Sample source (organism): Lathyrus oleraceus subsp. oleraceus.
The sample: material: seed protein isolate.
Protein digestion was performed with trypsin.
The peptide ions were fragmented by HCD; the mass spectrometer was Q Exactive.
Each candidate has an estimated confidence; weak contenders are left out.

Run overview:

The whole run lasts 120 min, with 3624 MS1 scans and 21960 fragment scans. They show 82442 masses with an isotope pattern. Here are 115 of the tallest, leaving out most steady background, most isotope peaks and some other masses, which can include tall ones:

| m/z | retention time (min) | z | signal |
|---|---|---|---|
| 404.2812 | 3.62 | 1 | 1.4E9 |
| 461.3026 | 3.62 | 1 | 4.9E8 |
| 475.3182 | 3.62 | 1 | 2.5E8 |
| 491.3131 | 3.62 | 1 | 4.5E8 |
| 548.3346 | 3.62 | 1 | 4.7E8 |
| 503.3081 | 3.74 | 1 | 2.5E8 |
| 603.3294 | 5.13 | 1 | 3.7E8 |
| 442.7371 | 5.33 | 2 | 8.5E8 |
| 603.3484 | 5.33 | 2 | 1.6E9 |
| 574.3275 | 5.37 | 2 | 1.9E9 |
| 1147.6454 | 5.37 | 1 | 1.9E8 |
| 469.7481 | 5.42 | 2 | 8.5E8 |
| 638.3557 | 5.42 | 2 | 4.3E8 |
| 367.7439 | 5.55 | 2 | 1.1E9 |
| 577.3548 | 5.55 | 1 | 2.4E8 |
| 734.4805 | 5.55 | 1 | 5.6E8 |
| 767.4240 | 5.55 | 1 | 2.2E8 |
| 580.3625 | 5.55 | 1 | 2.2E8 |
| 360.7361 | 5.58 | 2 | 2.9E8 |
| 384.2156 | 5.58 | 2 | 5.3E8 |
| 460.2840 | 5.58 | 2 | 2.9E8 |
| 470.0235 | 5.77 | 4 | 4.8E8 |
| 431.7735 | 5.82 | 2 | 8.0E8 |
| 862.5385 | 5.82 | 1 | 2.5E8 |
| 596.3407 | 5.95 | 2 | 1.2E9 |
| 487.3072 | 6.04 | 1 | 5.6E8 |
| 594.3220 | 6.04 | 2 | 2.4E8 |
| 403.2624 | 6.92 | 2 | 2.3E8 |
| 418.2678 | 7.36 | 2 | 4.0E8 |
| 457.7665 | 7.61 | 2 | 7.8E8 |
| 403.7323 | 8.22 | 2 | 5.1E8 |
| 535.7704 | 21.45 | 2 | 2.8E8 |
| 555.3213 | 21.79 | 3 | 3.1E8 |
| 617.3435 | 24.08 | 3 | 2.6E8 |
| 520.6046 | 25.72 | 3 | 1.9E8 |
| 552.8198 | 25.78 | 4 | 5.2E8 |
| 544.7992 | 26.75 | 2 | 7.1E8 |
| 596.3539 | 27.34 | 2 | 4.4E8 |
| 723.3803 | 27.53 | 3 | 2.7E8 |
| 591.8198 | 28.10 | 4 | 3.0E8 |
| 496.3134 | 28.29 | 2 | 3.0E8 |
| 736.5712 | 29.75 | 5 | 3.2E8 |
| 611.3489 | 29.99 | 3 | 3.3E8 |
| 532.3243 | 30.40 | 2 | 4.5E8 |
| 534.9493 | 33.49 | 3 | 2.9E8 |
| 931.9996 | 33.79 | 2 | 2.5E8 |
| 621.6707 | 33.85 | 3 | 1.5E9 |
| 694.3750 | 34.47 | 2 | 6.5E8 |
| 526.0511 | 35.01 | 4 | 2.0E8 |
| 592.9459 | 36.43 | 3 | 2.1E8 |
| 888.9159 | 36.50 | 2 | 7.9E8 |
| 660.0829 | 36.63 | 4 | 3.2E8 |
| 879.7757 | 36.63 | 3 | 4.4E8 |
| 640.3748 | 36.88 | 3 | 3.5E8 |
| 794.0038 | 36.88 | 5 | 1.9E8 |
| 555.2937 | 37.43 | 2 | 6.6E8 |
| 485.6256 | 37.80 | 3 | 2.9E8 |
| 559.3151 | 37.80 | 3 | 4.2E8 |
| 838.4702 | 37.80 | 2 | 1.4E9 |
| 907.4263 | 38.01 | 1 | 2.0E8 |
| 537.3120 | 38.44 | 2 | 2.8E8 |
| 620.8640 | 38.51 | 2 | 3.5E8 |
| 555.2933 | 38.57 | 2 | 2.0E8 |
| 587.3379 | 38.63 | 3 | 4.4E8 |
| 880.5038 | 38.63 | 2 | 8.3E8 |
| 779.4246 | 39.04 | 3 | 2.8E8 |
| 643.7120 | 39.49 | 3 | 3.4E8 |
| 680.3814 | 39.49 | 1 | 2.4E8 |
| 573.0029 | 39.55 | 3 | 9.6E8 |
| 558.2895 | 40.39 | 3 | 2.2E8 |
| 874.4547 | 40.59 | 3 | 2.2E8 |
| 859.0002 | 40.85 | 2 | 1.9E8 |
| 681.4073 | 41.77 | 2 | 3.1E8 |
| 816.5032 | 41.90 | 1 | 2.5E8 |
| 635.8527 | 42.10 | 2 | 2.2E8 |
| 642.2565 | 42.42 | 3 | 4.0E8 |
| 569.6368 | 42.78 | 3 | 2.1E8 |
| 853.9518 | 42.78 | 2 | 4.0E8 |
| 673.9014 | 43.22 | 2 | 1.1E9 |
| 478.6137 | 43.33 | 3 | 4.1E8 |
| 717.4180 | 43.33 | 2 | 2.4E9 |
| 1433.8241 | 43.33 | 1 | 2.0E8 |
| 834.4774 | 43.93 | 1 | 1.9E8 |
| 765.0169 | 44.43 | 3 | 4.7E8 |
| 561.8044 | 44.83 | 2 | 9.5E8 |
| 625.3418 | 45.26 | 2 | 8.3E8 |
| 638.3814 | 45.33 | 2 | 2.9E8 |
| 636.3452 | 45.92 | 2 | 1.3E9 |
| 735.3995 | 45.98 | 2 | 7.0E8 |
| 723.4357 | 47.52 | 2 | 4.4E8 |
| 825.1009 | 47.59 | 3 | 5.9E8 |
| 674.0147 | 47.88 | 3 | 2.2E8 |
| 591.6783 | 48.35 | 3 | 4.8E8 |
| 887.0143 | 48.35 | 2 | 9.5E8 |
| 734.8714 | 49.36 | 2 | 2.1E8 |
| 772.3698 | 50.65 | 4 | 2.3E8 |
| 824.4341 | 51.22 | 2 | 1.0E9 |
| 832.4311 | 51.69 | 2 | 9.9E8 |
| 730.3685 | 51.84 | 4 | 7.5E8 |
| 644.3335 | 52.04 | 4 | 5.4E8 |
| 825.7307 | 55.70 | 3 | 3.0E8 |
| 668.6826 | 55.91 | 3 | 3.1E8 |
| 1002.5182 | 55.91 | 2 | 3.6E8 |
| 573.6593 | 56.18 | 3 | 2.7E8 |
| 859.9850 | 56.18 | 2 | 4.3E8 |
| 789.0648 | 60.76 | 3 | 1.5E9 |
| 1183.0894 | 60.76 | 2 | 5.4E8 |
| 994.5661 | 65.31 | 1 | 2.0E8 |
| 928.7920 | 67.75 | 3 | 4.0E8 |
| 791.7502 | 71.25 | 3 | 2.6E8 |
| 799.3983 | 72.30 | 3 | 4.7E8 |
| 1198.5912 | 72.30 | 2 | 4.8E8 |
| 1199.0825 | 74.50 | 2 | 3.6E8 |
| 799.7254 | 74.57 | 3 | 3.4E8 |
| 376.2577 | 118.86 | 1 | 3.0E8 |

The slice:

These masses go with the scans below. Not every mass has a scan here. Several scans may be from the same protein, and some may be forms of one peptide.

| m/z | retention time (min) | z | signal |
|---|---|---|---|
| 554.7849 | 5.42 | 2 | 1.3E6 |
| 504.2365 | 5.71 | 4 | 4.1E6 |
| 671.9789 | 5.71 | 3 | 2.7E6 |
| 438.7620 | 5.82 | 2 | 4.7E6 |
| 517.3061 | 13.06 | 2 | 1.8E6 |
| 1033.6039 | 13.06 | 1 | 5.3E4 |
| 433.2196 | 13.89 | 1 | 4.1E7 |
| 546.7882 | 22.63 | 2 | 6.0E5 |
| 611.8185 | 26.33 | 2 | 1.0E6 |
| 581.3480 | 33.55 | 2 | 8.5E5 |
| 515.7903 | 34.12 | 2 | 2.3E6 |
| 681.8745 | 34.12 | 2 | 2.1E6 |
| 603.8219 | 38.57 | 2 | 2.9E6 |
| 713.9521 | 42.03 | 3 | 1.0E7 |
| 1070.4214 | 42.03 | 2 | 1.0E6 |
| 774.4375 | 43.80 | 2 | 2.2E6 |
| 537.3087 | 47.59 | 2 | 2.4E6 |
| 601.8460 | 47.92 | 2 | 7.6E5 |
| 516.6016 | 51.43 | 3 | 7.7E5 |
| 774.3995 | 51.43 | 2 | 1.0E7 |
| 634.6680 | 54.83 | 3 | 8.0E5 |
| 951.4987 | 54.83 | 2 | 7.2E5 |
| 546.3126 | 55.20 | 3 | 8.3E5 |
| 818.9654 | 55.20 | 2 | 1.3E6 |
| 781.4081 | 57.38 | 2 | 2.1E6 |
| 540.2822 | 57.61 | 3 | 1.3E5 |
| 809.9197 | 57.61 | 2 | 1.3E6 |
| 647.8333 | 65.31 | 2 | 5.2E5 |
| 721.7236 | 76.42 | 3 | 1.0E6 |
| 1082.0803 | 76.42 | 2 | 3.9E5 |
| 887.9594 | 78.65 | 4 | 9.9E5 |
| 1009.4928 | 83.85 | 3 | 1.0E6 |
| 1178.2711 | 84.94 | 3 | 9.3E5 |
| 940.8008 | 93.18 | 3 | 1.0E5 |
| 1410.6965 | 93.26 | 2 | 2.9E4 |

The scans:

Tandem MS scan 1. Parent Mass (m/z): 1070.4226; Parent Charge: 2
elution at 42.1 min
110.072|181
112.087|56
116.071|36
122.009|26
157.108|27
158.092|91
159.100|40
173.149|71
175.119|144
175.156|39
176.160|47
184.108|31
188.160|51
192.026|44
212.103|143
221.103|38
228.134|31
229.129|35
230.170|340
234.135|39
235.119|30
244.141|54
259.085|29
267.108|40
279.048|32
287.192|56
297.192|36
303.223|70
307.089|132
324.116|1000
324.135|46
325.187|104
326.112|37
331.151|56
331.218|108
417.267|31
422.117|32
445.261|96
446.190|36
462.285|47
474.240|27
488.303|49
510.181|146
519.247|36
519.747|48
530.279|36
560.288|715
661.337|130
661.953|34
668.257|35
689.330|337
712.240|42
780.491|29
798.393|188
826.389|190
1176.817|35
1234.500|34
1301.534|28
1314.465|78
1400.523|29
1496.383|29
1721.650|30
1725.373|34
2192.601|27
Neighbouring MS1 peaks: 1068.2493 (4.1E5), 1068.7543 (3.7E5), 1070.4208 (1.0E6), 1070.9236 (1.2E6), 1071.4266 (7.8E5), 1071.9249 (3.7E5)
Best match: [+229.1629]-TNDEHPNLC[+45.9877]ESDADC[+45.9877]R (90%)
From: Albumin-1 A (P62926)
Identified fragments: 110.072 imm H; 112.087 imm R-NH3; 157.108 y1-H2O; 158.092 y1-NH3; 175.119 y1; 184.108 int(PN-CO); 212.103 int(PN); 228.134 int(NL); 230.170 whole tag; 235.119 int(HP); 267.108 int(EH); 279.048 int(C[+45.9877]E); 303.223 a1; 307.089 y2-NH3; 324.116 y2; 325.187 int(PNL); 331.218 b1; 417.267 a2; 422.117 y3-NH3; 445.261 b2; 510.181 y4; 560.288 b3; 661.337 a4; 689.330 b4; 712.240 y6; 798.393 a5; 826.389 b5; 1314.465 y11

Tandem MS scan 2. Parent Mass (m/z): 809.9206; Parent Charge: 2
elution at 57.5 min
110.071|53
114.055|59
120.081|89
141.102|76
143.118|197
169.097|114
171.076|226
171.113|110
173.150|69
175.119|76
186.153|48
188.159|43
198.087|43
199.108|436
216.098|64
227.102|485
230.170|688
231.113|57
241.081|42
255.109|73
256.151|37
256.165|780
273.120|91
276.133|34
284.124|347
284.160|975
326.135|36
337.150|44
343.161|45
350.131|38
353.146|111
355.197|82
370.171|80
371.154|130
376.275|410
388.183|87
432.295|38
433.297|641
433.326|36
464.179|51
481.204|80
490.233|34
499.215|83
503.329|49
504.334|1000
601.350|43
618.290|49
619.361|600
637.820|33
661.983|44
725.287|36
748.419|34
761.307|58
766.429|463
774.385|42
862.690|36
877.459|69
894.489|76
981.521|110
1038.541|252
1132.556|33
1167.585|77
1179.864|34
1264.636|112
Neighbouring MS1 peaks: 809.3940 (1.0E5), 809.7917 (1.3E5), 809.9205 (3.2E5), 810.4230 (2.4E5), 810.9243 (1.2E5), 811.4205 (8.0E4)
Best match: [+42.0106]-AGLAPEGSQFDAGK[+229.1629] (99%)
From: a variant or close relative of RNA helicase (KIW84_013648, Q8H1A5)
Identified fragments: 114.055 b1; 120.081 imm F; 141.102 int(AP-CO); 143.118 int(GL-CO); 169.097 int(AP); 171.076 b2; 171.113 int(GL); 198.087 int(SQ-H2O); 199.108 int(PE-CO); 216.098 int(SQ); 227.102 int(PE); 230.170 whole tag; 255.109 int(GSQ-H2O); 256.165 a3; 273.120 int(GSQ); 276.133 int(QF); 284.124 int(PEG); 284.160 b3; 355.197 b4; 371.154 int(PEGS); 376.275 y1; 433.297 y2; 499.215 int(PEGSQ); 504.334 y3; 601.350 y4-H2O; 619.361 y4; 748.419 y5-H2O; 766.429 y5; 877.459 y6-NH3; 894.489 y6; 981.521 y7; 1038.541 y8; 1167.585 y9; 1264.636 y10

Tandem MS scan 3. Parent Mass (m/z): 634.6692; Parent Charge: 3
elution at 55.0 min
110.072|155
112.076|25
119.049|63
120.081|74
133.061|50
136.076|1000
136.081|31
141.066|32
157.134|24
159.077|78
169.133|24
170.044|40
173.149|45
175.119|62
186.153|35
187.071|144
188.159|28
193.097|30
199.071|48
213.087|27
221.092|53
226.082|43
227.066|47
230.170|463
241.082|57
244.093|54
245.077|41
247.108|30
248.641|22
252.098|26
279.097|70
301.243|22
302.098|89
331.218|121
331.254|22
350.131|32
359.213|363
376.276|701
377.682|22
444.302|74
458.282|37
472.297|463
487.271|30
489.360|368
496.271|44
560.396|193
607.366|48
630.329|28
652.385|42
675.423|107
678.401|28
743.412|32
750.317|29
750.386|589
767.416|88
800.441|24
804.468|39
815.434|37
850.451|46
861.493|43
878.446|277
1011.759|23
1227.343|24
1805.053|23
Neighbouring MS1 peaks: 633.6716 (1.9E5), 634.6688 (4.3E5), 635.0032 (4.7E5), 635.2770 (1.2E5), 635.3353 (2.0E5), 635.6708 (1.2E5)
Best match: [+229.1629]-EIYDQYGEDALK[+229.1629] (95%)
From: Uncharacterized protein (KIW84_057286, A0A9D4X372)
Identified fragments: 136.076 imm Y; 159.077 int(GE-CO); 187.071 int(GE); 193.097 int(YG-CO); 221.092 int(YG); 227.066 int(ED-H2O); 230.170 whole tag; 244.093 int(DQ); 245.077 int(ED); 279.097 int(YD); 302.098 int(GED); 331.218 a1; 359.213 b1; 376.276 y1; 444.302 a2; 472.297 b2; 489.360 y2; 560.396 y3; 607.366 a3; 675.423 y4; 750.386 b4; 804.468 y5; 850.451 a5; 861.493 y6; 878.446 b5

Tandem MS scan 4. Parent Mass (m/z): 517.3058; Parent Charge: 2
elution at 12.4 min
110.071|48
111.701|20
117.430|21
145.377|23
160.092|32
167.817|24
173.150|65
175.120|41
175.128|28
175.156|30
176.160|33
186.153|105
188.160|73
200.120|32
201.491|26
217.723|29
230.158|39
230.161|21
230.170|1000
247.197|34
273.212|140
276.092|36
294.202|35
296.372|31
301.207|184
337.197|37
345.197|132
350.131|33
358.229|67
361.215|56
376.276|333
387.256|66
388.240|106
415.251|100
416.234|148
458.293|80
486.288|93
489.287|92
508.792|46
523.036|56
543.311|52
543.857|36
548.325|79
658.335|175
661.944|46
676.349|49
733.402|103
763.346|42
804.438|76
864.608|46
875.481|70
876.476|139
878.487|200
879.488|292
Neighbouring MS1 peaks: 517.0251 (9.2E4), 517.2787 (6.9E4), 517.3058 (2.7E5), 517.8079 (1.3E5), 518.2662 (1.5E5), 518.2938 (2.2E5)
Best match: [+229.1629]-AGGAGDK[+229.1629] (98%)
From: 60S ribosomal protein L36 (KIW84_065354, A0A9D5A9M6)
Identified fragments: 230.170 whole tag; 273.212 a1; 301.207 b1; 358.229 b2; 376.276 y1; 387.256 a3; 415.251 b3; 458.293 a4; 486.288 b4; 508.792 precursor-NH3 2+; 543.311 b5; 548.325 y3; 658.335 b6; 733.402 y6

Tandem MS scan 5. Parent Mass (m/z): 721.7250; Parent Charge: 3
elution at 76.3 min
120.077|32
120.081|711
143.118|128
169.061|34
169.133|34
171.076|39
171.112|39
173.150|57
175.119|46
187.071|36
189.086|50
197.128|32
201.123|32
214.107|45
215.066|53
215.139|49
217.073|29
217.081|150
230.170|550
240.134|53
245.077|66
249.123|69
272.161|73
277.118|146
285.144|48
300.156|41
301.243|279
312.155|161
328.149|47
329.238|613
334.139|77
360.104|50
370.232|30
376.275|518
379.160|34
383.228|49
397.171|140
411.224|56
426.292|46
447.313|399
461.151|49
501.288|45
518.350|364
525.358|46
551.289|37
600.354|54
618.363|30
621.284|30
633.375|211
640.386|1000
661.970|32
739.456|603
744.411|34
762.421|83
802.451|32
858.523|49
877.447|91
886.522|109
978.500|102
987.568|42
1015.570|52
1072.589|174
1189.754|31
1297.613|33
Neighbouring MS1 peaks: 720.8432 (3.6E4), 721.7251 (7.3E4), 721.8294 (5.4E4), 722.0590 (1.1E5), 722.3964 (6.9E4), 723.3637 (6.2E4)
Best match: [+229.1629]-VPVDVFEGITDEDAAK[+229.1629] (99%)
From: Succinate--CoA ligase [ADP-forming] subunit beta, mitochondrial (KIW84_061735, A0A9D4W4K5)
Identified fragments: 120.081 imm F; 143.118 int(GI-CO); 169.061 int(EG-H2O); 169.133 int(PV-CO); 171.112 int(GI); 187.071 int(EG); 189.086 int(TD-CO); 197.128 int(PV); 215.139 int(IT); 217.081 int(TD); 230.170 whole tag; 245.077 int(DE); 249.123 int(FE-CO); 272.161 int(GIT); 277.118 int(FE); 300.156 int(EGI); 301.243 a1; 312.155 int(PVD); 329.238 b1; 334.139 int(FEG); 360.104 int(DED); 376.275 y1; 411.224 int(PVDV); 426.292 b2; 447.313 y2; 461.151 int(TDED); 518.350 y3; 525.358 b3; 633.375 y4; 640.386 b4; 739.456 b5; 744.411 y5-H2O; 762.421 y5; 858.523 a6; 877.447 y6; 886.522 b6; 978.500 y7; 987.568 a7; 1015.570 b7; 1072.589 b8

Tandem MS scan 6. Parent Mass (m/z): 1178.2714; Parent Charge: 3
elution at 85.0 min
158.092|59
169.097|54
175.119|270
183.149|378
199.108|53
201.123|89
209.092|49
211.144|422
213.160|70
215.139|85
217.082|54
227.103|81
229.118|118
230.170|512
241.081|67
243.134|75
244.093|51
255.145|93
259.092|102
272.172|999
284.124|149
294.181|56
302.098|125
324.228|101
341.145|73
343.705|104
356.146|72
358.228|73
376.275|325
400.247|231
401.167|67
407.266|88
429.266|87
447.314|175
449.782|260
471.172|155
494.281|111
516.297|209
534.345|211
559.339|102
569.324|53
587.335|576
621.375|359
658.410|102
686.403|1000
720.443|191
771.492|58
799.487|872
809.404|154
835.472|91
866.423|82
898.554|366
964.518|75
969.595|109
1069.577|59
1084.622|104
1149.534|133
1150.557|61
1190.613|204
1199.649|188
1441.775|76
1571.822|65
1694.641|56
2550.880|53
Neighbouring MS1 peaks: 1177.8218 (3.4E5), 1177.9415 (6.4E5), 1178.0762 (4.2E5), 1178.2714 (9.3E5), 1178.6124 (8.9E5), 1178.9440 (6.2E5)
Best match: [+229.1629]-AGASAVLVADDIEEPLITMDTPEEDVSSAK[+229.1629] via the M+1 peak (99%)
From: Vacuolar-sorting receptor 1 (BP80, P93484)
Identified fragments: 183.149 int(PL-CO); 199.108 int(TP); 201.123 int(DI-CO); 209.092 int(EP-H2O); 211.144 int(PL); 213.160 int(VL); 215.139 int(IT); 217.082 int(DT); 227.103 int(EP); 229.118 int(DI); 230.170 whole tag; 241.081 int(EE-H2O); 243.134 int(IE); 259.092 int(EE); 302.098 int(ADD); 324.228 int(PLI); 356.146 int(EEP); 358.228 b2; 376.275 y1; 401.167 int(VADD); 429.266 b3; 447.314 y2; 471.172 int(PEED); 516.297 b4; 534.345 y3; 559.339 a5; 569.324 b5-H2O; 587.335 b5; 621.375 y4; 658.410 a6; 686.403 b6; 720.443 y5; 771.492 a7; 799.487 b7; 835.472 y6; 898.554 b8; 964.518 y7; 969.595 b9; 1084.622 b10; 1190.613 y9; 1199.649 b11; 1441.775 b13

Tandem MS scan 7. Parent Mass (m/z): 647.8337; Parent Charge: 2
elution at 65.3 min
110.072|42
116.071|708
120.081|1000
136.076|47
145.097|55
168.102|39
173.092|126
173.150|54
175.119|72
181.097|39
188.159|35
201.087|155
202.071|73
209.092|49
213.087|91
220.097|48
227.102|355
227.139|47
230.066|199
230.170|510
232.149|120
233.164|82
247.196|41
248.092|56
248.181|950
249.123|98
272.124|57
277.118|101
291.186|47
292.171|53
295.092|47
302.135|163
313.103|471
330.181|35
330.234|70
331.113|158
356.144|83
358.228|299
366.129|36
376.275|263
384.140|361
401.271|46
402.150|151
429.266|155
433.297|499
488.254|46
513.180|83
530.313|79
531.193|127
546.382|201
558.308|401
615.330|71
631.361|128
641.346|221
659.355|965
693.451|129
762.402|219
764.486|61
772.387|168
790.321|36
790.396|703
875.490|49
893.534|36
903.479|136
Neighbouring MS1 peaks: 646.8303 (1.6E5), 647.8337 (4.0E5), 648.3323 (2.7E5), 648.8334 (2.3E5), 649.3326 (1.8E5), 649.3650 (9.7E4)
Best match: [+229.1629]-QAETMIFEP (85%)
From: Cysteine synthase (KIW84_046431, A0A9D5AYL8)
Identified fragments: 116.071 y1; 120.081 imm F; 173.092 int(AE-CO); 201.087 int(AE); 227.102 y2-H2O; 230.170 whole tag; 249.123 int(FE-CO); 277.118 int(FE); 302.135 int(AET); 330.234 a1; 358.228 b1; 401.271 a2; 429.266 b2; 530.313 a3; 558.308 b3; 631.361 a4; 641.346 b4-H2O; 659.355 b4; 762.402 a5; 772.387 b5-H2O; 790.396 b5; 875.490 a6; 903.479 b6

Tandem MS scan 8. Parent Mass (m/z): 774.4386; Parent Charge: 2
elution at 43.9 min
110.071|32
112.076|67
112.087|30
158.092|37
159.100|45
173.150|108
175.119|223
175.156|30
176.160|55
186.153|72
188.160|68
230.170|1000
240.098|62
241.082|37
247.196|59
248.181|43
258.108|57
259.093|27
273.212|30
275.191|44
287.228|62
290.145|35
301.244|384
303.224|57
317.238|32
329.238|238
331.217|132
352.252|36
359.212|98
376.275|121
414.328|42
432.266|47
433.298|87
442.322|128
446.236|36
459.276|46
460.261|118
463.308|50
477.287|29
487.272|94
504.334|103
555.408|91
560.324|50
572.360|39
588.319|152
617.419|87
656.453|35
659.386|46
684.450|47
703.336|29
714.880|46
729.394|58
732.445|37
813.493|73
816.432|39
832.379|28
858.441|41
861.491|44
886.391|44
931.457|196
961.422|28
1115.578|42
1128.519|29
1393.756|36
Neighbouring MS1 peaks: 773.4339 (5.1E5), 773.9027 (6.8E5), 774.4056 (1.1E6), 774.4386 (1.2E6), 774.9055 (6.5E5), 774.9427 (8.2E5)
Best match: [+229.1629]-TEQVEDIAGK[+229.1629] (99%)
From: Succinate--CoA ligase [ADP-forming] subunit beta, mitochondrial (KIW84_061735, A0A9D4W4K5)
Identified fragments: 230.170 whole tag; 303.224 a1; 331.217 b1; 376.275 y1; 432.266 a2; 433.298 y2; 460.261 b2; 504.334 y3; 560.324 a3; 588.319 b3; 617.419 y4; 732.445 y5; 816.432 b5; 861.491 y6; 931.457 b6; 1115.578 b8

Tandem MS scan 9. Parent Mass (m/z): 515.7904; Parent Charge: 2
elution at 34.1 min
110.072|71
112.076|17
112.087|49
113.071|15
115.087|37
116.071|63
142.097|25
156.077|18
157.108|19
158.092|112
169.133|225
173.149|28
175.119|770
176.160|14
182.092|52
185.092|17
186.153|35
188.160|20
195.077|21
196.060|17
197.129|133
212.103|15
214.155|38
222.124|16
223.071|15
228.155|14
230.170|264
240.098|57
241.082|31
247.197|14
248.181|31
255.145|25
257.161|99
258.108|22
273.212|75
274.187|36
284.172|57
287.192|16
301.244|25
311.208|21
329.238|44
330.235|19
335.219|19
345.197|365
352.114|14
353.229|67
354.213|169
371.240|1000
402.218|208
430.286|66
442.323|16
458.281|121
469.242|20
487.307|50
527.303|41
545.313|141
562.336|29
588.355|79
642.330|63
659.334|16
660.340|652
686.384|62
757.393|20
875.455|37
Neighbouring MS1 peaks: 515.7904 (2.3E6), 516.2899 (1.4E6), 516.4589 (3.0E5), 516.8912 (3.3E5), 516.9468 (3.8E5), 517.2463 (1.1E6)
Best match: [+229.1629]-DLSDPVR (99%)
From: Protein transport protein SEC23 (KIW84_052933, A0A9D4WRD7)
Identified fragments: 112.087 imm R-NH3; 157.108 y1-H2O; 158.092 y1-NH3; 169.133 int(PV-CO); 175.119 y1; 197.129 int(PV); 230.170 whole tag; 257.161 y2-NH3; 274.187 y2; 345.197 b1; 353.229 y3-H2O; 354.213 y3-NH3; 371.240 y3; 430.286 a2; 458.281 b2; 469.242 y4-NH3; 527.303 b3-H2O; 545.313 b3; 642.330 b4-H2O; 660.340 b4; 686.384 y6; 757.393 b5

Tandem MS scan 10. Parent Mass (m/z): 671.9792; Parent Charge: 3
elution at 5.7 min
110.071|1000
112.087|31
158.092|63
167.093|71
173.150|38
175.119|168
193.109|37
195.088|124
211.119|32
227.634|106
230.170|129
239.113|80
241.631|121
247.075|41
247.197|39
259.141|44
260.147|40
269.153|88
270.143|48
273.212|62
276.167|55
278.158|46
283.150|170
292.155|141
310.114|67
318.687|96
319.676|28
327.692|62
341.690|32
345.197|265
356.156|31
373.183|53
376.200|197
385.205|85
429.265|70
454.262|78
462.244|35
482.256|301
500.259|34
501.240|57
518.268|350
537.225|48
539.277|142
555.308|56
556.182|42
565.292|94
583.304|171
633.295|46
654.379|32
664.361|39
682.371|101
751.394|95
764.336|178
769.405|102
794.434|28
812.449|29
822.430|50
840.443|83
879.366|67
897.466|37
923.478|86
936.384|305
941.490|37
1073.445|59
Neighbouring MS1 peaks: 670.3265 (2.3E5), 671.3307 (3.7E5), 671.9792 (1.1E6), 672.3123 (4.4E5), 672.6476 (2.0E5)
Best match: [+229.1629]-DHTVSATHGDMDQNTR (99%)
From: RNA helicase (KIW84_013648, Q8H1A5)
Identified fragments: 110.071 imm H; 112.087 imm R-NH3; 158.092 y1-NH3; 167.093 int(HG-CO); 175.119 y1; 195.088 int(HG); 211.119 int(HT-CO); 230.170 whole tag; 239.113 int(HT); 241.631 b2 2+; 247.075 int(DM); 259.141 y2-NH3; 276.167 y2; 283.150 b3-H2O 2+; 292.155 b3 2+; 310.114 int(HGD); 341.690 b4 2+; 345.197 b1; 373.183 y3-NH3; 376.200 b5-H2O 2+; 385.205 b5 2+; 454.262 a2; 462.244 b7-H2O 2+; 482.256 b2; 500.259 y4-H2O; 501.240 y4-NH3; 518.268 y4; 537.225 y9 2+; 555.308 a3; 565.292 b3-H2O; 583.304 b3; 633.295 y5; 654.379 a4; 664.361 b4-H2O; 682.371 b4; 751.394 b5-H2O; 764.336 y6; 769.405 b5; 812.449 a6; 822.430 b6-H2O; 840.443 b6; 879.366 y7; 923.478 b7-H2O; 936.384 y8; 941.490 b7; 1073.445 y9

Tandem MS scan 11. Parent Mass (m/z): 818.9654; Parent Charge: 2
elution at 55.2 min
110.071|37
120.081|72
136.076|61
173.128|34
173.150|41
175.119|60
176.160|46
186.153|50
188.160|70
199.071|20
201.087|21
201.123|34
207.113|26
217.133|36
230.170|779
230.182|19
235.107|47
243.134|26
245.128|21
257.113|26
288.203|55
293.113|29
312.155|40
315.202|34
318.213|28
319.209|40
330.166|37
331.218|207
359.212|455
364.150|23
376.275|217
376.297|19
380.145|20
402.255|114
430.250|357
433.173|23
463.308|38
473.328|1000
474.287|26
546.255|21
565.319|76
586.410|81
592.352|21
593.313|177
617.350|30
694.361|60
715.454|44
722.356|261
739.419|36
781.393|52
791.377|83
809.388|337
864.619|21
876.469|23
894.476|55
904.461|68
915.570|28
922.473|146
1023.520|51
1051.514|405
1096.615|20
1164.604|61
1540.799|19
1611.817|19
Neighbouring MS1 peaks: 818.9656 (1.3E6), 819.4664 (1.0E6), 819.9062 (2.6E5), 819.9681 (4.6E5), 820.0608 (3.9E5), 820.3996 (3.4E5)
Best match: [+229.1629]-EAYESIEIPK[+229.1629] (99%)
From: ATP synthase subunit d, mitochondrial (KIW84_065019, A0A9D4WDD3)
Identified fragments: 136.076 imm Y; 173.128 int(SI-CO); 201.123 int(SI); 207.113 int(AY-CO); 230.170 whole tag; 235.107 int(AY); 243.134 int(IE); 293.113 int(YE); 312.155 int(ESI-H2O); 330.166 int(ESI); 331.218 a1; 359.212 b1; 364.150 int(AYE); 376.275 y1; 380.145 int(YES); 402.255 a2; 430.250 b2; 473.328 y2; 565.319 a3; 586.410 y3; 593.313 b3; 694.361 a4; 715.454 y4; 722.356 b4; 781.393 a5; 791.377 b5-H2O; 809.388 b5; 894.476 a6; 904.461 b6-H2O; 915.570 y6; 922.473 b6; 1023.520 a7; 1051.514 b7; 1164.604 b8

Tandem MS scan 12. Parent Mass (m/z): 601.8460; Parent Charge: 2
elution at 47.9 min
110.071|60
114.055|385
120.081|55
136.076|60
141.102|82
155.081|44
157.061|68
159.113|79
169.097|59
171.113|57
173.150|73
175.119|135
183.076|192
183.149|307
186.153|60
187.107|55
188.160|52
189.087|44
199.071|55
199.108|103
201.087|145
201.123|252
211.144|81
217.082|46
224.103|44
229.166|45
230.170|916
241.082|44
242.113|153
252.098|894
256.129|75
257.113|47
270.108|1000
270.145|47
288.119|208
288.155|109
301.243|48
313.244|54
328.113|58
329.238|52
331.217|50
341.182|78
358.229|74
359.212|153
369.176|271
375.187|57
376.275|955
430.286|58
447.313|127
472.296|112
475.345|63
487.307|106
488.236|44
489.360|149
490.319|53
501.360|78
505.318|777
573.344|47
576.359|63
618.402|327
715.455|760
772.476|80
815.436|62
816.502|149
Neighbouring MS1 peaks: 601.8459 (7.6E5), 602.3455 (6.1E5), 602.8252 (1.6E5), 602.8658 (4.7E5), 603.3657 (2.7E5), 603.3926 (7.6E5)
Best match: [+42.0106]-ASSVTPIEK[+229.1629] (99%)
From: Peptide-methionine (R)-S-oxide reductase (KIW84_014995, A0A9D5H0B9)
Identified fragments: 114.055 b1; 159.113 int(SV-CO); 169.097 int(SV-H2O); 171.113 int(TP-CO); 183.076 b2-H2O; 183.149 int(PI-CO); 187.107 int(SV); 199.108 int(TP); 201.087 b2; 201.123 int(VT); 211.144 int(PI); 230.170 whole tag; 270.108 b3-H2O; 270.145 int(SVT-H2O); 288.119 b3; 288.155 int(SVT); 358.229 y4 2+; 369.176 b4-H2O; 375.187 int(SSVT); 376.275 y1; 487.307 y2-H2O; 488.236 b5; 505.318 y2; 618.402 y3; 715.455 y4; 816.502 y5

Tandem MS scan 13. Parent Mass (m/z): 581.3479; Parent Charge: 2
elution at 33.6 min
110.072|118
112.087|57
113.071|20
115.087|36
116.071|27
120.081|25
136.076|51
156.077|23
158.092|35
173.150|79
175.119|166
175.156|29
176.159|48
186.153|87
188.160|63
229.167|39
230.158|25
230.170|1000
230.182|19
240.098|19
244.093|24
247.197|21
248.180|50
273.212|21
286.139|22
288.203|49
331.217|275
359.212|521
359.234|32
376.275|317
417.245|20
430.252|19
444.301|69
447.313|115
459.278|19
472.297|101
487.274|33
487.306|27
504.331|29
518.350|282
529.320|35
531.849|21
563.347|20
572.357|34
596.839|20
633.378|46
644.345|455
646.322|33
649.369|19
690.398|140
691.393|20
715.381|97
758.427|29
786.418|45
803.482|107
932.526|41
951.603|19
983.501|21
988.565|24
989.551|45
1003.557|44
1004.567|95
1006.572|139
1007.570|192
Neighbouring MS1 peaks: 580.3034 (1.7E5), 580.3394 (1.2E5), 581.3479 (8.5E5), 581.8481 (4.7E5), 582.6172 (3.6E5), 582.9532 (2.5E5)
Best match: [+229.1629]-EIGDAAK[+229.1629] (40%) or [+229.1629]-EGIDAAK[+229.1629] (35%)
Identified fragments for the first candidate: 230.170 whole tag; 244.093 int(GDA); 286.139 int(IGD); 331.217 a1; 359.212 b1; 376.275 y1; 444.301 a2; 447.313 y2; 472.297 b2; 518.350 y3; 529.320 b3; 633.378 y4; 644.345 b4; 690.398 y5; 715.381 b5; 758.427 a6; 786.418 b6; 803.482 y6

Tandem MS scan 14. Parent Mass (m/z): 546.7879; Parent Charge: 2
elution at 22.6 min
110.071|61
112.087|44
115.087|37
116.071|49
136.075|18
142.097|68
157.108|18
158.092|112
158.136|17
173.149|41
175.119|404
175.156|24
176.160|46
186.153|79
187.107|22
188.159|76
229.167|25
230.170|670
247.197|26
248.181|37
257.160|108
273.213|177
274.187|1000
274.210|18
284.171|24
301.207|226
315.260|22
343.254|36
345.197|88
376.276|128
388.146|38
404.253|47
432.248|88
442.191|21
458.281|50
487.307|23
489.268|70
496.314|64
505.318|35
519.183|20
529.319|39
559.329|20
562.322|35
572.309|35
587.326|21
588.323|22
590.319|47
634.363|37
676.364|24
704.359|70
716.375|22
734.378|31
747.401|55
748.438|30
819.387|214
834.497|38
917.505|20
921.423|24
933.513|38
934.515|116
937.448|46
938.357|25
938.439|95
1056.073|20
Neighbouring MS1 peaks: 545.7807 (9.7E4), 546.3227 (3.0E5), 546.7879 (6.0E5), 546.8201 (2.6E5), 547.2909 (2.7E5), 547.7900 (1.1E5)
Best match: [+229.1629]-AMGTNDVR (99%)
From: 60S ribosomal protein L31 (KIW84_070551, A0A9D4ZUL2)
Identified fragments: 112.087 imm R-NH3; 157.108 y1-H2O; 158.092 y1-NH3; 175.119 y1; 230.170 whole tag; 257.160 y2-NH3; 273.213 a1; 274.187 y2; 301.207 b1; 388.146 int(GTND); 404.253 a2; 432.248 b2; 489.268 b3; 562.322 a4; 572.309 b4-H2O; 590.319 b4; 676.364 a5; 704.359 b5; 819.387 b6

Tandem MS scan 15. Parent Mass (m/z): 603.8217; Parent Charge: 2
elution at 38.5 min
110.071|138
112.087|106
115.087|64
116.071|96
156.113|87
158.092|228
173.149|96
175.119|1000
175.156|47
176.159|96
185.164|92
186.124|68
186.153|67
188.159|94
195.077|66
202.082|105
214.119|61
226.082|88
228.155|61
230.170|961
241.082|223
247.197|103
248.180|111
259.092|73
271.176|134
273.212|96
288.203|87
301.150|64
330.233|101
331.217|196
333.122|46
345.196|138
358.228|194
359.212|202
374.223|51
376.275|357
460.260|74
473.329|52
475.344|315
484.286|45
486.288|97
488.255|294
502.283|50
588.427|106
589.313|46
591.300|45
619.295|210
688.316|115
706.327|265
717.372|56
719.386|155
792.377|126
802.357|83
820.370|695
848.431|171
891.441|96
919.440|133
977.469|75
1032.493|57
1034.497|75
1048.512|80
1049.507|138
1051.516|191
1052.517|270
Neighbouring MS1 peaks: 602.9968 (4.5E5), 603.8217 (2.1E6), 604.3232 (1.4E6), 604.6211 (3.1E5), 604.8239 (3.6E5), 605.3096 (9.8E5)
Best match: [+229.1629]-EEMSNVLR (99%)
From: 60S ribosomal protein L36 (KIW84_065354, A0A9D5A9M6)
Identified fragments: 112.087 imm R-NH3; 158.092 y1-NH3; 175.119 y1; 186.124 int(NV-CO); 202.082 int(SN); 214.119 int(NV); 230.170 whole tag; 271.176 y2-NH3; 288.203 y2; 301.150 int(SNV); 331.217 a1; 333.122 int(MSN); 359.212 b1; 460.260 a2; 484.286 y4-NH3; 488.255 b2; 591.300 a3; 619.295 b3; 688.316 b4-H2O; 706.327 b4; 719.386 y6; 792.377 a5; 802.357 b5-H2O; 820.370 b5; 848.431 y7; 891.441 a6; 919.440 b6

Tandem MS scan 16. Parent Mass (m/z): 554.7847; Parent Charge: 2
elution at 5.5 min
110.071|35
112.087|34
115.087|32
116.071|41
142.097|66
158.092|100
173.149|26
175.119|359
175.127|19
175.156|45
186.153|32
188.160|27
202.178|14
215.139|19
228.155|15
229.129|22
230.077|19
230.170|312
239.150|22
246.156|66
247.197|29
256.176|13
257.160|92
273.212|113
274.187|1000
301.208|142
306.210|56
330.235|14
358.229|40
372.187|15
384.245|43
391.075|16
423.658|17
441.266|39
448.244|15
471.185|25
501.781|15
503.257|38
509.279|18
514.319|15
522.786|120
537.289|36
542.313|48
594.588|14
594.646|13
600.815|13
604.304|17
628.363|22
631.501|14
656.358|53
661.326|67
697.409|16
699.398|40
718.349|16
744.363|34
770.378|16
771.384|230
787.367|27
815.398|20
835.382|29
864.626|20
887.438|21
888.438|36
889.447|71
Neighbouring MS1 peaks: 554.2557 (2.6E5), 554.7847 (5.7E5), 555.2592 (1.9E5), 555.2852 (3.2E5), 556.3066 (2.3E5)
Compared with scan 14, this peptide measures about 15.99 Da heavier. Shared peaks include that scan's b1, y1 and y2. Shifted by that mass: scan 14's b2 to 448.244, b6 to 835.382.
Best match: [+229.1629]-AM[+15.9949]GTNDVR (99%)
From: 60S ribosomal protein L31 (KIW84_070551, A0A9D4ZUL2)
Identified fragments: 112.087 imm R-NH3; 158.092 y1-NH3; 175.119 y1; 230.077 int(ND); 230.170 whole tag; 256.176 y2-H2O; 257.160 y2-NH3; 273.212 a1; 274.187 y2; 301.208 b1; 372.187 y3-NH3; 384.245 b2-CH4SO; 441.266 b3-CH4SO; 448.244 b2; 503.257 y4; 522.786 precursor-CH4SO 2+; 542.313 b4-CH4SO; 604.304 y5; 656.358 b5-CH4SO; 661.326 y6; 744.363 y7-CH4SO; 771.384 b6-CH4SO; 835.382 b6

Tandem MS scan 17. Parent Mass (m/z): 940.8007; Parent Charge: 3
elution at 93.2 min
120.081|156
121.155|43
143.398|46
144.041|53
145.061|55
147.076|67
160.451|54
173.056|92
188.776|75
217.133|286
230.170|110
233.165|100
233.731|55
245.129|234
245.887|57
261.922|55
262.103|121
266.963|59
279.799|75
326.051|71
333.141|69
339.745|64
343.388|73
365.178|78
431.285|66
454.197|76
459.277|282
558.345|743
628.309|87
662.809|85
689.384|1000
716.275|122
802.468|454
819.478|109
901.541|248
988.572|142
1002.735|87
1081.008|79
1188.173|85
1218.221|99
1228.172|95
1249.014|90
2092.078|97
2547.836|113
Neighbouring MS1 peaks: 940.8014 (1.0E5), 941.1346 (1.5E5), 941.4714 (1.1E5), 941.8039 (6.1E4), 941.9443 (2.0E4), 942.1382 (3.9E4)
Best match: [+229.1629]-GTAVMLVSPTDGTDEIANPFIEADGA (90%)
From: Sm-like protein lsm7 (KIW84_044960, A0A9D5AR30)
Identified fragments: 120.081 imm F; 145.061 int(DG-CO); 147.076 y2; 173.056 int(DG); 217.133 int(PF-CO); 230.170 whole tag; 245.129 int(PF); 262.103 y3; 333.141 y4; 431.285 a3; 459.277 b3; 558.345 b4; 689.384 b5; 802.468 b6; 901.541 b7; 988.572 b8

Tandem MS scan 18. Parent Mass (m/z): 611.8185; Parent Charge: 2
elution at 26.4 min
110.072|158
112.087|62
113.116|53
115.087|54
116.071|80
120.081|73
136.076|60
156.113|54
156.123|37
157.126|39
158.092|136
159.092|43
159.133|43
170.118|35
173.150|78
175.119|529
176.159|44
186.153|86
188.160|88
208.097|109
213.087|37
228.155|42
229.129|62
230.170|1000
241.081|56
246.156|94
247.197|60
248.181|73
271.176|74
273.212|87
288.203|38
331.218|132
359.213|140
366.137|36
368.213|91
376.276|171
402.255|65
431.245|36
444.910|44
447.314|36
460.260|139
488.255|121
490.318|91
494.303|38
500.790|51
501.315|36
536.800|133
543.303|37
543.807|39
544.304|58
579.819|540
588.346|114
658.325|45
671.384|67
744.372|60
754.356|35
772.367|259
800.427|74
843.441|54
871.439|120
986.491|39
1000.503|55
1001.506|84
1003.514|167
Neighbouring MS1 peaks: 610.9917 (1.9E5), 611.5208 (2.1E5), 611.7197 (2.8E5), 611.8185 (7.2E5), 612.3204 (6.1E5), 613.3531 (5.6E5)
Against scan 15, this peptide measures about 15.99 Da heavier. Recurring here: that scan's b1, b2, y1 and y2.
Best match: [+229.1629]-EEM[+15.9949]SNVLR (99%)
From: 60S ribosomal protein L36 (KIW84_065354, A0A9D5A9M6)
Identified fragments: 112.087 imm R-NH3; 158.092 y1-NH3; 175.119 y1; 230.170 whole tag; 271.176 y2-NH3; 288.203 y2; 331.218 a1; 359.213 b1; 460.260 a2; 488.255 b2; 501.315 y4; 579.819 precursor-CH4SO 2+; 588.346 y5; 658.325 b4-CH4SO; 671.384 y6-CH4SO; 772.367 b5-CH4SO; 800.427 y7-CH4SO; 871.439 b6-CH4SO

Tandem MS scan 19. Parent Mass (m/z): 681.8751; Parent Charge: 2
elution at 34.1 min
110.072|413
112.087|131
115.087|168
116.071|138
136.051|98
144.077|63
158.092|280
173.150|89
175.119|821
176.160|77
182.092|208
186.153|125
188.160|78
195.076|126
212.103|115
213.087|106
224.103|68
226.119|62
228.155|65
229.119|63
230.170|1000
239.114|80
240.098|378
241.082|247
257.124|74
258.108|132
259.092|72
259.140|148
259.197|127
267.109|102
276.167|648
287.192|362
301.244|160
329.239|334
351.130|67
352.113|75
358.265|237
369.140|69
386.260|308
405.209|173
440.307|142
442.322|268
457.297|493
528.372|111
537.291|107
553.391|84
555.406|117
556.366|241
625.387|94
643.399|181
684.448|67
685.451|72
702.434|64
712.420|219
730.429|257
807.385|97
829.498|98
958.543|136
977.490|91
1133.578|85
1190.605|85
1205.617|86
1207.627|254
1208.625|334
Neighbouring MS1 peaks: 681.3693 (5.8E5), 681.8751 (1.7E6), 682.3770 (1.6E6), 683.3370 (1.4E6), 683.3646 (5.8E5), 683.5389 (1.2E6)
Best match: [+229.1629]-GVAVSSVEETR (99%)
From: Succinate--CoA ligase [ADP-forming] subunit beta, mitochondrial (KIW84_061735, A0A9D4W4K5)
Identified fragments: 112.087 imm R-NH3; 158.092 y1-NH3; 175.119 y1; 229.119 int(VE); 230.170 whole tag; 241.082 int(EE-H2O); 259.092 int(EE); 259.140 y2-NH3; 259.197 a1; 276.167 y2; 287.192 b1; 358.265 a2; 386.260 b2; 405.209 y3; 457.297 b3; 528.372 a4; 556.366 b4; 625.387 b5-H2O; 643.399 b5; 702.434 a6; 712.420 b6-H2O; 730.429 b6; 807.385 y7; 829.498 b7; 958.543 b8; 977.490 y9

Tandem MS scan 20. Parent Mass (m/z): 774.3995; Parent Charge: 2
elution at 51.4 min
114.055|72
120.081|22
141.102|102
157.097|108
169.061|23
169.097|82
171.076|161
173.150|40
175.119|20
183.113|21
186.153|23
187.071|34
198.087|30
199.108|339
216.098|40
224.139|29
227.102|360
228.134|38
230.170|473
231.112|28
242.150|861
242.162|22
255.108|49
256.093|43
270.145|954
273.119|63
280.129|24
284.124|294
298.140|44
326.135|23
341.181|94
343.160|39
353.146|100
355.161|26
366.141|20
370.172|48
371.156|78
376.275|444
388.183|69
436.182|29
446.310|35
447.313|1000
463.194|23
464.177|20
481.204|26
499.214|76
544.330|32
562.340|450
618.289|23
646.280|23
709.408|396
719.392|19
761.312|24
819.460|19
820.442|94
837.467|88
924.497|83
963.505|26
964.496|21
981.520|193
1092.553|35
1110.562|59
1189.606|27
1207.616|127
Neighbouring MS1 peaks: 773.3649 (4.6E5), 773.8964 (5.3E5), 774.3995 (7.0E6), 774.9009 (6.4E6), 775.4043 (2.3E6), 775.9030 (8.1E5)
Best match: [+42.0106]-AGVAPEGSQFDAK[+229.1629] (99%)
From: RNA helicase (KIW84_013648, Q8H1A5)
Identified fragments: 114.055 b1; 120.081 imm F; 141.102 int(AP-CO); 157.097 int(GV); 169.061 int(EG-H2O); 169.097 int(AP); 171.076 b2; 187.071 int(EG); 198.087 int(SQ-H2O); 199.108 int(PE-CO); 216.098 int(SQ); 227.102 int(PE); 228.134 int(GVA); 230.170 whole tag; 242.150 a3; 255.108 int(GSQ-H2O); 270.145 b3; 273.119 int(GSQ); 280.129 int(APE-H2O); 284.124 int(PEG); 298.140 int(APE); 341.181 b4; 355.161 int(APEG); 371.156 int(PEGS); 376.275 y1; 447.313 y2; 499.214 int(PEGSQ); 544.330 y3-H2O; 562.340 y3; 646.280 int(PEGSQF); 709.408 y4; 819.460 y5-H2O; 820.442 y5-NH3; 837.467 y5; 924.497 y6; 963.505 y7-H2O; 964.496 y7-NH3; 981.520 y7; 1092.553 y8-H2O; 1110.562 y8; 1189.606 y9-H2O; 1207.616 y9

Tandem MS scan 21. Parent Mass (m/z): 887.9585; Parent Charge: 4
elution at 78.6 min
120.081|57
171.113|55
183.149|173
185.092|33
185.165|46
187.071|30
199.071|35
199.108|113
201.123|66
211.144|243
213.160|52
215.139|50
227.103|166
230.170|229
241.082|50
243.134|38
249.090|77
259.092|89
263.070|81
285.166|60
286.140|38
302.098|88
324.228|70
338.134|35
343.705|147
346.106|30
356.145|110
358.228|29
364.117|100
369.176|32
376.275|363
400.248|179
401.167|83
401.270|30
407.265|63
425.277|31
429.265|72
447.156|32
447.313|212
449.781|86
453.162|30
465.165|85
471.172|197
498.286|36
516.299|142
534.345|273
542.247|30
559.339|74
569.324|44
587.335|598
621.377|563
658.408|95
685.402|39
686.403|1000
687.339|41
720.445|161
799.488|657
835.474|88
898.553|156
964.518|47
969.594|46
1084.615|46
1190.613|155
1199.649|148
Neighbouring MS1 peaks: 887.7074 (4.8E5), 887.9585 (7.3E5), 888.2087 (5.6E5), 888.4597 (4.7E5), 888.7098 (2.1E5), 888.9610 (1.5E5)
Best match: [+229.1629]-AGASAVLVADDIEEPLITM[+15.9949]DTPEEDVSSAK[+229.1629] via the M+1 peak (80%) or [+229.1629]-AGASAVLVADDIEEP[+15.9949]LITMDTPEEDVSSAK[+229.1629] via the M+1 peak (15%)
From: Vacuolar-sorting receptor 1 (BP80, P93484)
Identified fragments for the first candidate: 171.113 int(AV); 183.149 int(PL-CO); 185.165 int(VL-CO); 187.071 int(AD); 199.108 int(TP); 211.144 int(PL); 213.160 int(VL); 215.139 int(IT); 227.103 int(EP); 230.170 whole tag; 241.082 int(EE-H2O); 243.134 int(IE); 249.090 int(TM[+15.9949]); 259.092 int(EE); 263.070 int(M[+15.9949]D); 286.140 int(VAD); 302.098 int(ADD); 324.228 int(PLI); 338.134 int(EEP-H2O); 346.106 int(TM[+15.9949]D-H2O); 356.145 int(EEP); 358.228 b2; 364.117 int(TM[+15.9949]D); 376.275 y1; 401.167 int(VADD); 401.270 a3; 425.277 int(PLIT); 429.265 b3; 447.313 y2; 465.165 int(TM[+15.9949]DT); 471.172 int(PEED); 498.286 b4-H2O; 516.299 b4; 534.345 y3; 559.339 a5; 569.324 b5-H2O; 587.335 b5; 621.377 y4; 658.408 a6; 686.403 b6; 687.339 int(PLITM[+15.9949]D); 720.445 y5; 799.488 b7; 835.474 y6; 898.553 b8; 964.518 y7; 969.594 b9; 1084.615 b10; 1190.613 y9; 1199.649 b11

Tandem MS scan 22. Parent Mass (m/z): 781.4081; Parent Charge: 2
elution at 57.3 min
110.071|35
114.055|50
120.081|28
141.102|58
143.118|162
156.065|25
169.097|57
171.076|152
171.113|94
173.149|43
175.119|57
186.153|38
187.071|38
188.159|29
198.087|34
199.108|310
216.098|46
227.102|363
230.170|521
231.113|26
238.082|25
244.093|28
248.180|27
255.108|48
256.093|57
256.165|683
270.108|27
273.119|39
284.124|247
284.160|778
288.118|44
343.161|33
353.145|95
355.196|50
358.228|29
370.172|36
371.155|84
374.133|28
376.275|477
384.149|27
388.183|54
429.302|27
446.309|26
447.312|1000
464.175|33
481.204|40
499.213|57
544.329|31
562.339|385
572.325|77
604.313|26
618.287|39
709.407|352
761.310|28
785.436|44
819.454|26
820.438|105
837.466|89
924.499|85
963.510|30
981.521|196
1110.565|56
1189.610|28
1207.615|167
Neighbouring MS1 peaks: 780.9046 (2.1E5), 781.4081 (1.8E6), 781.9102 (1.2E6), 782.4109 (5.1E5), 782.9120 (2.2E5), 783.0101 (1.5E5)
Best match: [+42.0106]-AGLAPEGSQFDAK[+229.1629] (99%)
From: a variant or close relative of RNA helicase (KIW84_013648, Q8H1A5)
Identified fragments: 114.055 b1; 120.081 imm F; 141.102 int(AP-CO); 143.118 int(GL-CO); 169.097 int(AP); 171.076 b2; 171.113 int(GL); 187.071 int(EG); 198.087 int(SQ-H2O); 199.108 int(PE-CO); 216.098 int(SQ); 227.102 int(PE); 230.170 whole tag; 255.108 int(GSQ-H2O); 256.165 a3; 273.119 int(GSQ); 284.124 int(PEG); 284.160 b3; 355.196 b4; 371.155 int(PEGS); 376.275 y1; 429.302 y2-H2O; 447.312 y2; 499.213 int(PEGSQ); 544.329 y3-H2O; 562.339 y3; 604.313 y9 2+; 709.407 y4; 819.454 y5-H2O; 820.438 y5-NH3; 837.466 y5; 924.499 y6; 963.510 y7-H2O; 981.521 y7; 1110.565 y8; 1189.610 y9-H2O; 1207.615 y9

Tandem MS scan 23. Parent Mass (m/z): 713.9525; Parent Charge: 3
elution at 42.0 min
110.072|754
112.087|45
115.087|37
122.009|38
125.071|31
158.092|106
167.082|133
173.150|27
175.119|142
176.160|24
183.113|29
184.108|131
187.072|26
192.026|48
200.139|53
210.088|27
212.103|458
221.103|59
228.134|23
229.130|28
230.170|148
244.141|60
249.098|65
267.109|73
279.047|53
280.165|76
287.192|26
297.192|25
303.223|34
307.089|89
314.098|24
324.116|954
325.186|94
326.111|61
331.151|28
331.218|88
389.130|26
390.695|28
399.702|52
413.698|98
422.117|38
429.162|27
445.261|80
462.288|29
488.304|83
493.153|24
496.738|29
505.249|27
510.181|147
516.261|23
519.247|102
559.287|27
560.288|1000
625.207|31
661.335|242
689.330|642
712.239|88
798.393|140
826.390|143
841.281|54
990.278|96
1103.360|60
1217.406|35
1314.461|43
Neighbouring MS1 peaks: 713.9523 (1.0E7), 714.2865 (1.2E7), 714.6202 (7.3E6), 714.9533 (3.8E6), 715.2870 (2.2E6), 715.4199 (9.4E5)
Same neutral mass as scan 1, in a different charge state and at about the same time. Recurring here: that scan's b3, b4, b5, y1, y2, y4, y6 and y11.
Best match: [+229.1629]-TNDEHPNLC[+45.9877]ESDADC[+45.9877]R (90%)
From: Albumin-1 A (P62926)
Identified fragments: 110.072 imm H; 112.087 imm R-NH3; 158.092 y1-NH3; 175.119 y1; 184.108 int(PN-CO); 187.072 int(DA); 200.139 int(NL-CO); 212.103 int(PN); 228.134 int(NL); 230.170 whole tag; 249.098 int(EH-H2O); 267.109 int(EH); 279.047 int(C[+45.9877]E); 303.223 a1; 307.089 y2-NH3; 324.116 y2; 325.186 int(PNL); 331.218 b1; 389.130 int(SDAD); 413.698 b5 2+; 422.117 y3-NH3; 445.261 b2; 493.153 y4-NH3; 510.181 y4; 519.247 b7 2+; 560.288 b3; 625.207 y5; 661.335 a4; 689.330 b4; 712.239 y6; 798.393 a5; 826.390 b5; 841.281 y7; 990.278 y8; 1103.360 y9; 1217.406 y10; 1314.461 y11

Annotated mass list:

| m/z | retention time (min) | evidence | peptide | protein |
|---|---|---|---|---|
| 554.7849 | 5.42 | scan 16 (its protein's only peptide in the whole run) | [+229.1629]-AM[+15.9949]GTNDVR | 60S ribosomal protein L31 (A0A9D4ZUL2) (rests on one peptide) |
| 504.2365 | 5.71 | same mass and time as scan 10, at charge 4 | [+229.1629]-DHTVSATHGDMDQNTR | RNA helicase (Q8H1A5) |
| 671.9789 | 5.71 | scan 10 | [+229.1629]-DHTVSATHGDMDQNTR | RNA helicase (Q8H1A5) |
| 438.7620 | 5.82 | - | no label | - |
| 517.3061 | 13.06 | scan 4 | [+229.1629]-AGGAGDK[+229.1629] | 60S ribosomal protein L36 (A0A9D5A9M6) |
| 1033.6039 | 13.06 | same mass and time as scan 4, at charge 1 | [+229.1629]-AGGAGDK[+229.1629] | 60S ribosomal protein L36 (A0A9D5A9M6) |
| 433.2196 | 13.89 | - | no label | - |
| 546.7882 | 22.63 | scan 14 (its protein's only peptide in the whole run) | [+229.1629]-AMGTNDVR | 60S ribosomal protein L31 (A0A9D4ZUL2) (rests on one peptide) |
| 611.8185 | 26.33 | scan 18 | [+229.1629]-EEM[+15.9949]SNVLR | 60S ribosomal protein L36 (A0A9D5A9M6) |
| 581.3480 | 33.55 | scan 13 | [+229.1629]-EIGDAAK[+229.1629] (only a guess) | - |
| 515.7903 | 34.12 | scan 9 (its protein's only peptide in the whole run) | [+229.1629]-DLSDPVR | Protein transport protein SEC23 (A0A9D4WRD7) (rests on one peptide) |
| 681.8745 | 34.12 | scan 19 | [+229.1629]-GVAVSSVEETR | Succinate--CoA ligase [ADP-forming] subunit beta, mitochondrial (A0A9D4W4K5) |
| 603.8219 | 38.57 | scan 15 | [+229.1629]-EEMSNVLR | 60S ribosomal protein L36 (A0A9D5A9M6) |
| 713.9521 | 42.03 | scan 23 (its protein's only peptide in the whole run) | [+229.1629]-TNDEHPNLC[+45.9877]ESDADC[+45.9877]R | Albumin-1 A (P62926) (rests on one peptide) |
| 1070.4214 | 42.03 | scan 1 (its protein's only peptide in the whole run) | [+229.1629]-TNDEHPNLC[+45.9877]ESDADC[+45.9877]R | Albumin-1 A (P62926) (rests on one peptide) |
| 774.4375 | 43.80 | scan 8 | [+229.1629]-TEQVEDIAGK[+229.1629] | Succinate--CoA ligase [ADP-forming] subunit beta, mitochondrial (A0A9D4W4K5) |
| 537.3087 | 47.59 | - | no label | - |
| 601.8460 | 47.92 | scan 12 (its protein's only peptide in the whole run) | [+42.0106]-ASSVTPIEK[+229.1629] | Peptide-methionine (R)-S-oxide reductase (A0A9D5H0B9) (rests on one peptide) |
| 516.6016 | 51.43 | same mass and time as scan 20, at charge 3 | [+42.0106]-AGVAPEGSQFDAK[+229.1629] | RNA helicase (Q8H1A5) |
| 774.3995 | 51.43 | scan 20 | [+42.0106]-AGVAPEGSQFDAK[+229.1629] | RNA helicase (Q8H1A5) |
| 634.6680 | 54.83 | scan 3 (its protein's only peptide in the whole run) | [+229.1629]-EIYDQYGEDALK[+229.1629] | Uncharacterized protein (A0A9D4X372) (rests on one peptide) |
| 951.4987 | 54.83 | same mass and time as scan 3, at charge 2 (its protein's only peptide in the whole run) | [+229.1629]-EIYDQYGEDALK[+229.1629] | Uncharacterized protein (A0A9D4X372) (rests on one peptide) |
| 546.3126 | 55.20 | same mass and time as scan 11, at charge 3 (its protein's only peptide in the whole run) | [+229.1629]-EAYESIEIPK[+229.1629] | ATP synthase subunit d, mitochondrial (A0A9D4WDD3) (rests on one peptide) |
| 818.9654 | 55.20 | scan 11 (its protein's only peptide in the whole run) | [+229.1629]-EAYESIEIPK[+229.1629] | ATP synthase subunit d, mitochondrial (A0A9D4WDD3) (rests on one peptide) |
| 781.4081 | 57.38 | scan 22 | [+42.0106]-AGLAPEGSQFDAK[+229.1629] | a variant or close relative of RNA helicase (Q8H1A5) |
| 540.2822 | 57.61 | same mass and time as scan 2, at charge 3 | [+42.0106]-AGLAPEGSQFDAGK[+229.1629] | a variant or close relative of RNA helicase (Q8H1A5) |
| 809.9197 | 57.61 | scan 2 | [+42.0106]-AGLAPEGSQFDAGK[+229.1629] | a variant or close relative of RNA helicase (Q8H1A5) |
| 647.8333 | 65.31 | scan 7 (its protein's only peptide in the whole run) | [+229.1629]-QAETMIFEP | Cysteine synthase (A0A9D5AYL8) (rests on one peptide) |
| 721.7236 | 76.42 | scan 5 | [+229.1629]-VPVDVFEGITDEDAAK[+229.1629] | Succinate--CoA ligase [ADP-forming] subunit beta, mitochondrial (A0A9D4W4K5) |
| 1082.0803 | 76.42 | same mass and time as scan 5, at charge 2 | [+229.1629]-VPVDVFEGITDEDAAK[+229.1629] | Succinate--CoA ligase [ADP-forming] subunit beta, mitochondrial (A0A9D4W4K5) |
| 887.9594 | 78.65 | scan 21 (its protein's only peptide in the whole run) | [+229.1629]-AGASAVLVADDIEEPLITM[+15.9949]DTPEEDVSSAK[+229.1629] via the M+1 peak (site uncertain) | BP80 (rests on one peptide) |
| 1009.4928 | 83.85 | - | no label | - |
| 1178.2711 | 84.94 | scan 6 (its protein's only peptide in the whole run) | [+229.1629]-AGASAVLVADDIEEPLITMDTPEEDVSSAK[+229.1629] via the M+1 peak | BP80 (rests on one peptide) |
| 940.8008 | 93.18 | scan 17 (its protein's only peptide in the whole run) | [+229.1629]-GTAVMLVSPTDGTDEIANPFIEADGA | Sm-like protein lsm7 (A0A9D5AR30) (rests on one peptide) |
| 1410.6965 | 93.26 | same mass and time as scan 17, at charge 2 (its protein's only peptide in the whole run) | [+229.1629]-GTAVMLVSPTDGTDEIANPFIEADGA | Sm-like protein lsm7 (A0A9D5AR30) (rests on one peptide) |

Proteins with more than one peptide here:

- Scans 2, 10, 20 and 22: 4 peptides of RNA helicase (KIW84_013648, Q8H1A5) or of its close relatives.
- Scans 4, 15 and 18: 2 peptides of 60S ribosomal protein L36 (KIW84_065354, A0A9D5A9M6). These scans cover residues 91-98 and 102-108 of its 110 residues.
- Scans 5, 8 and 19: 3 peptides of Succinate--CoA ligase [ADP-forming] subunit beta, mitochondrial (KIW84_061735, A0A9D4W4K5). These scans cover residues 49-59, 101-110 and 182-197 of its 421 residues.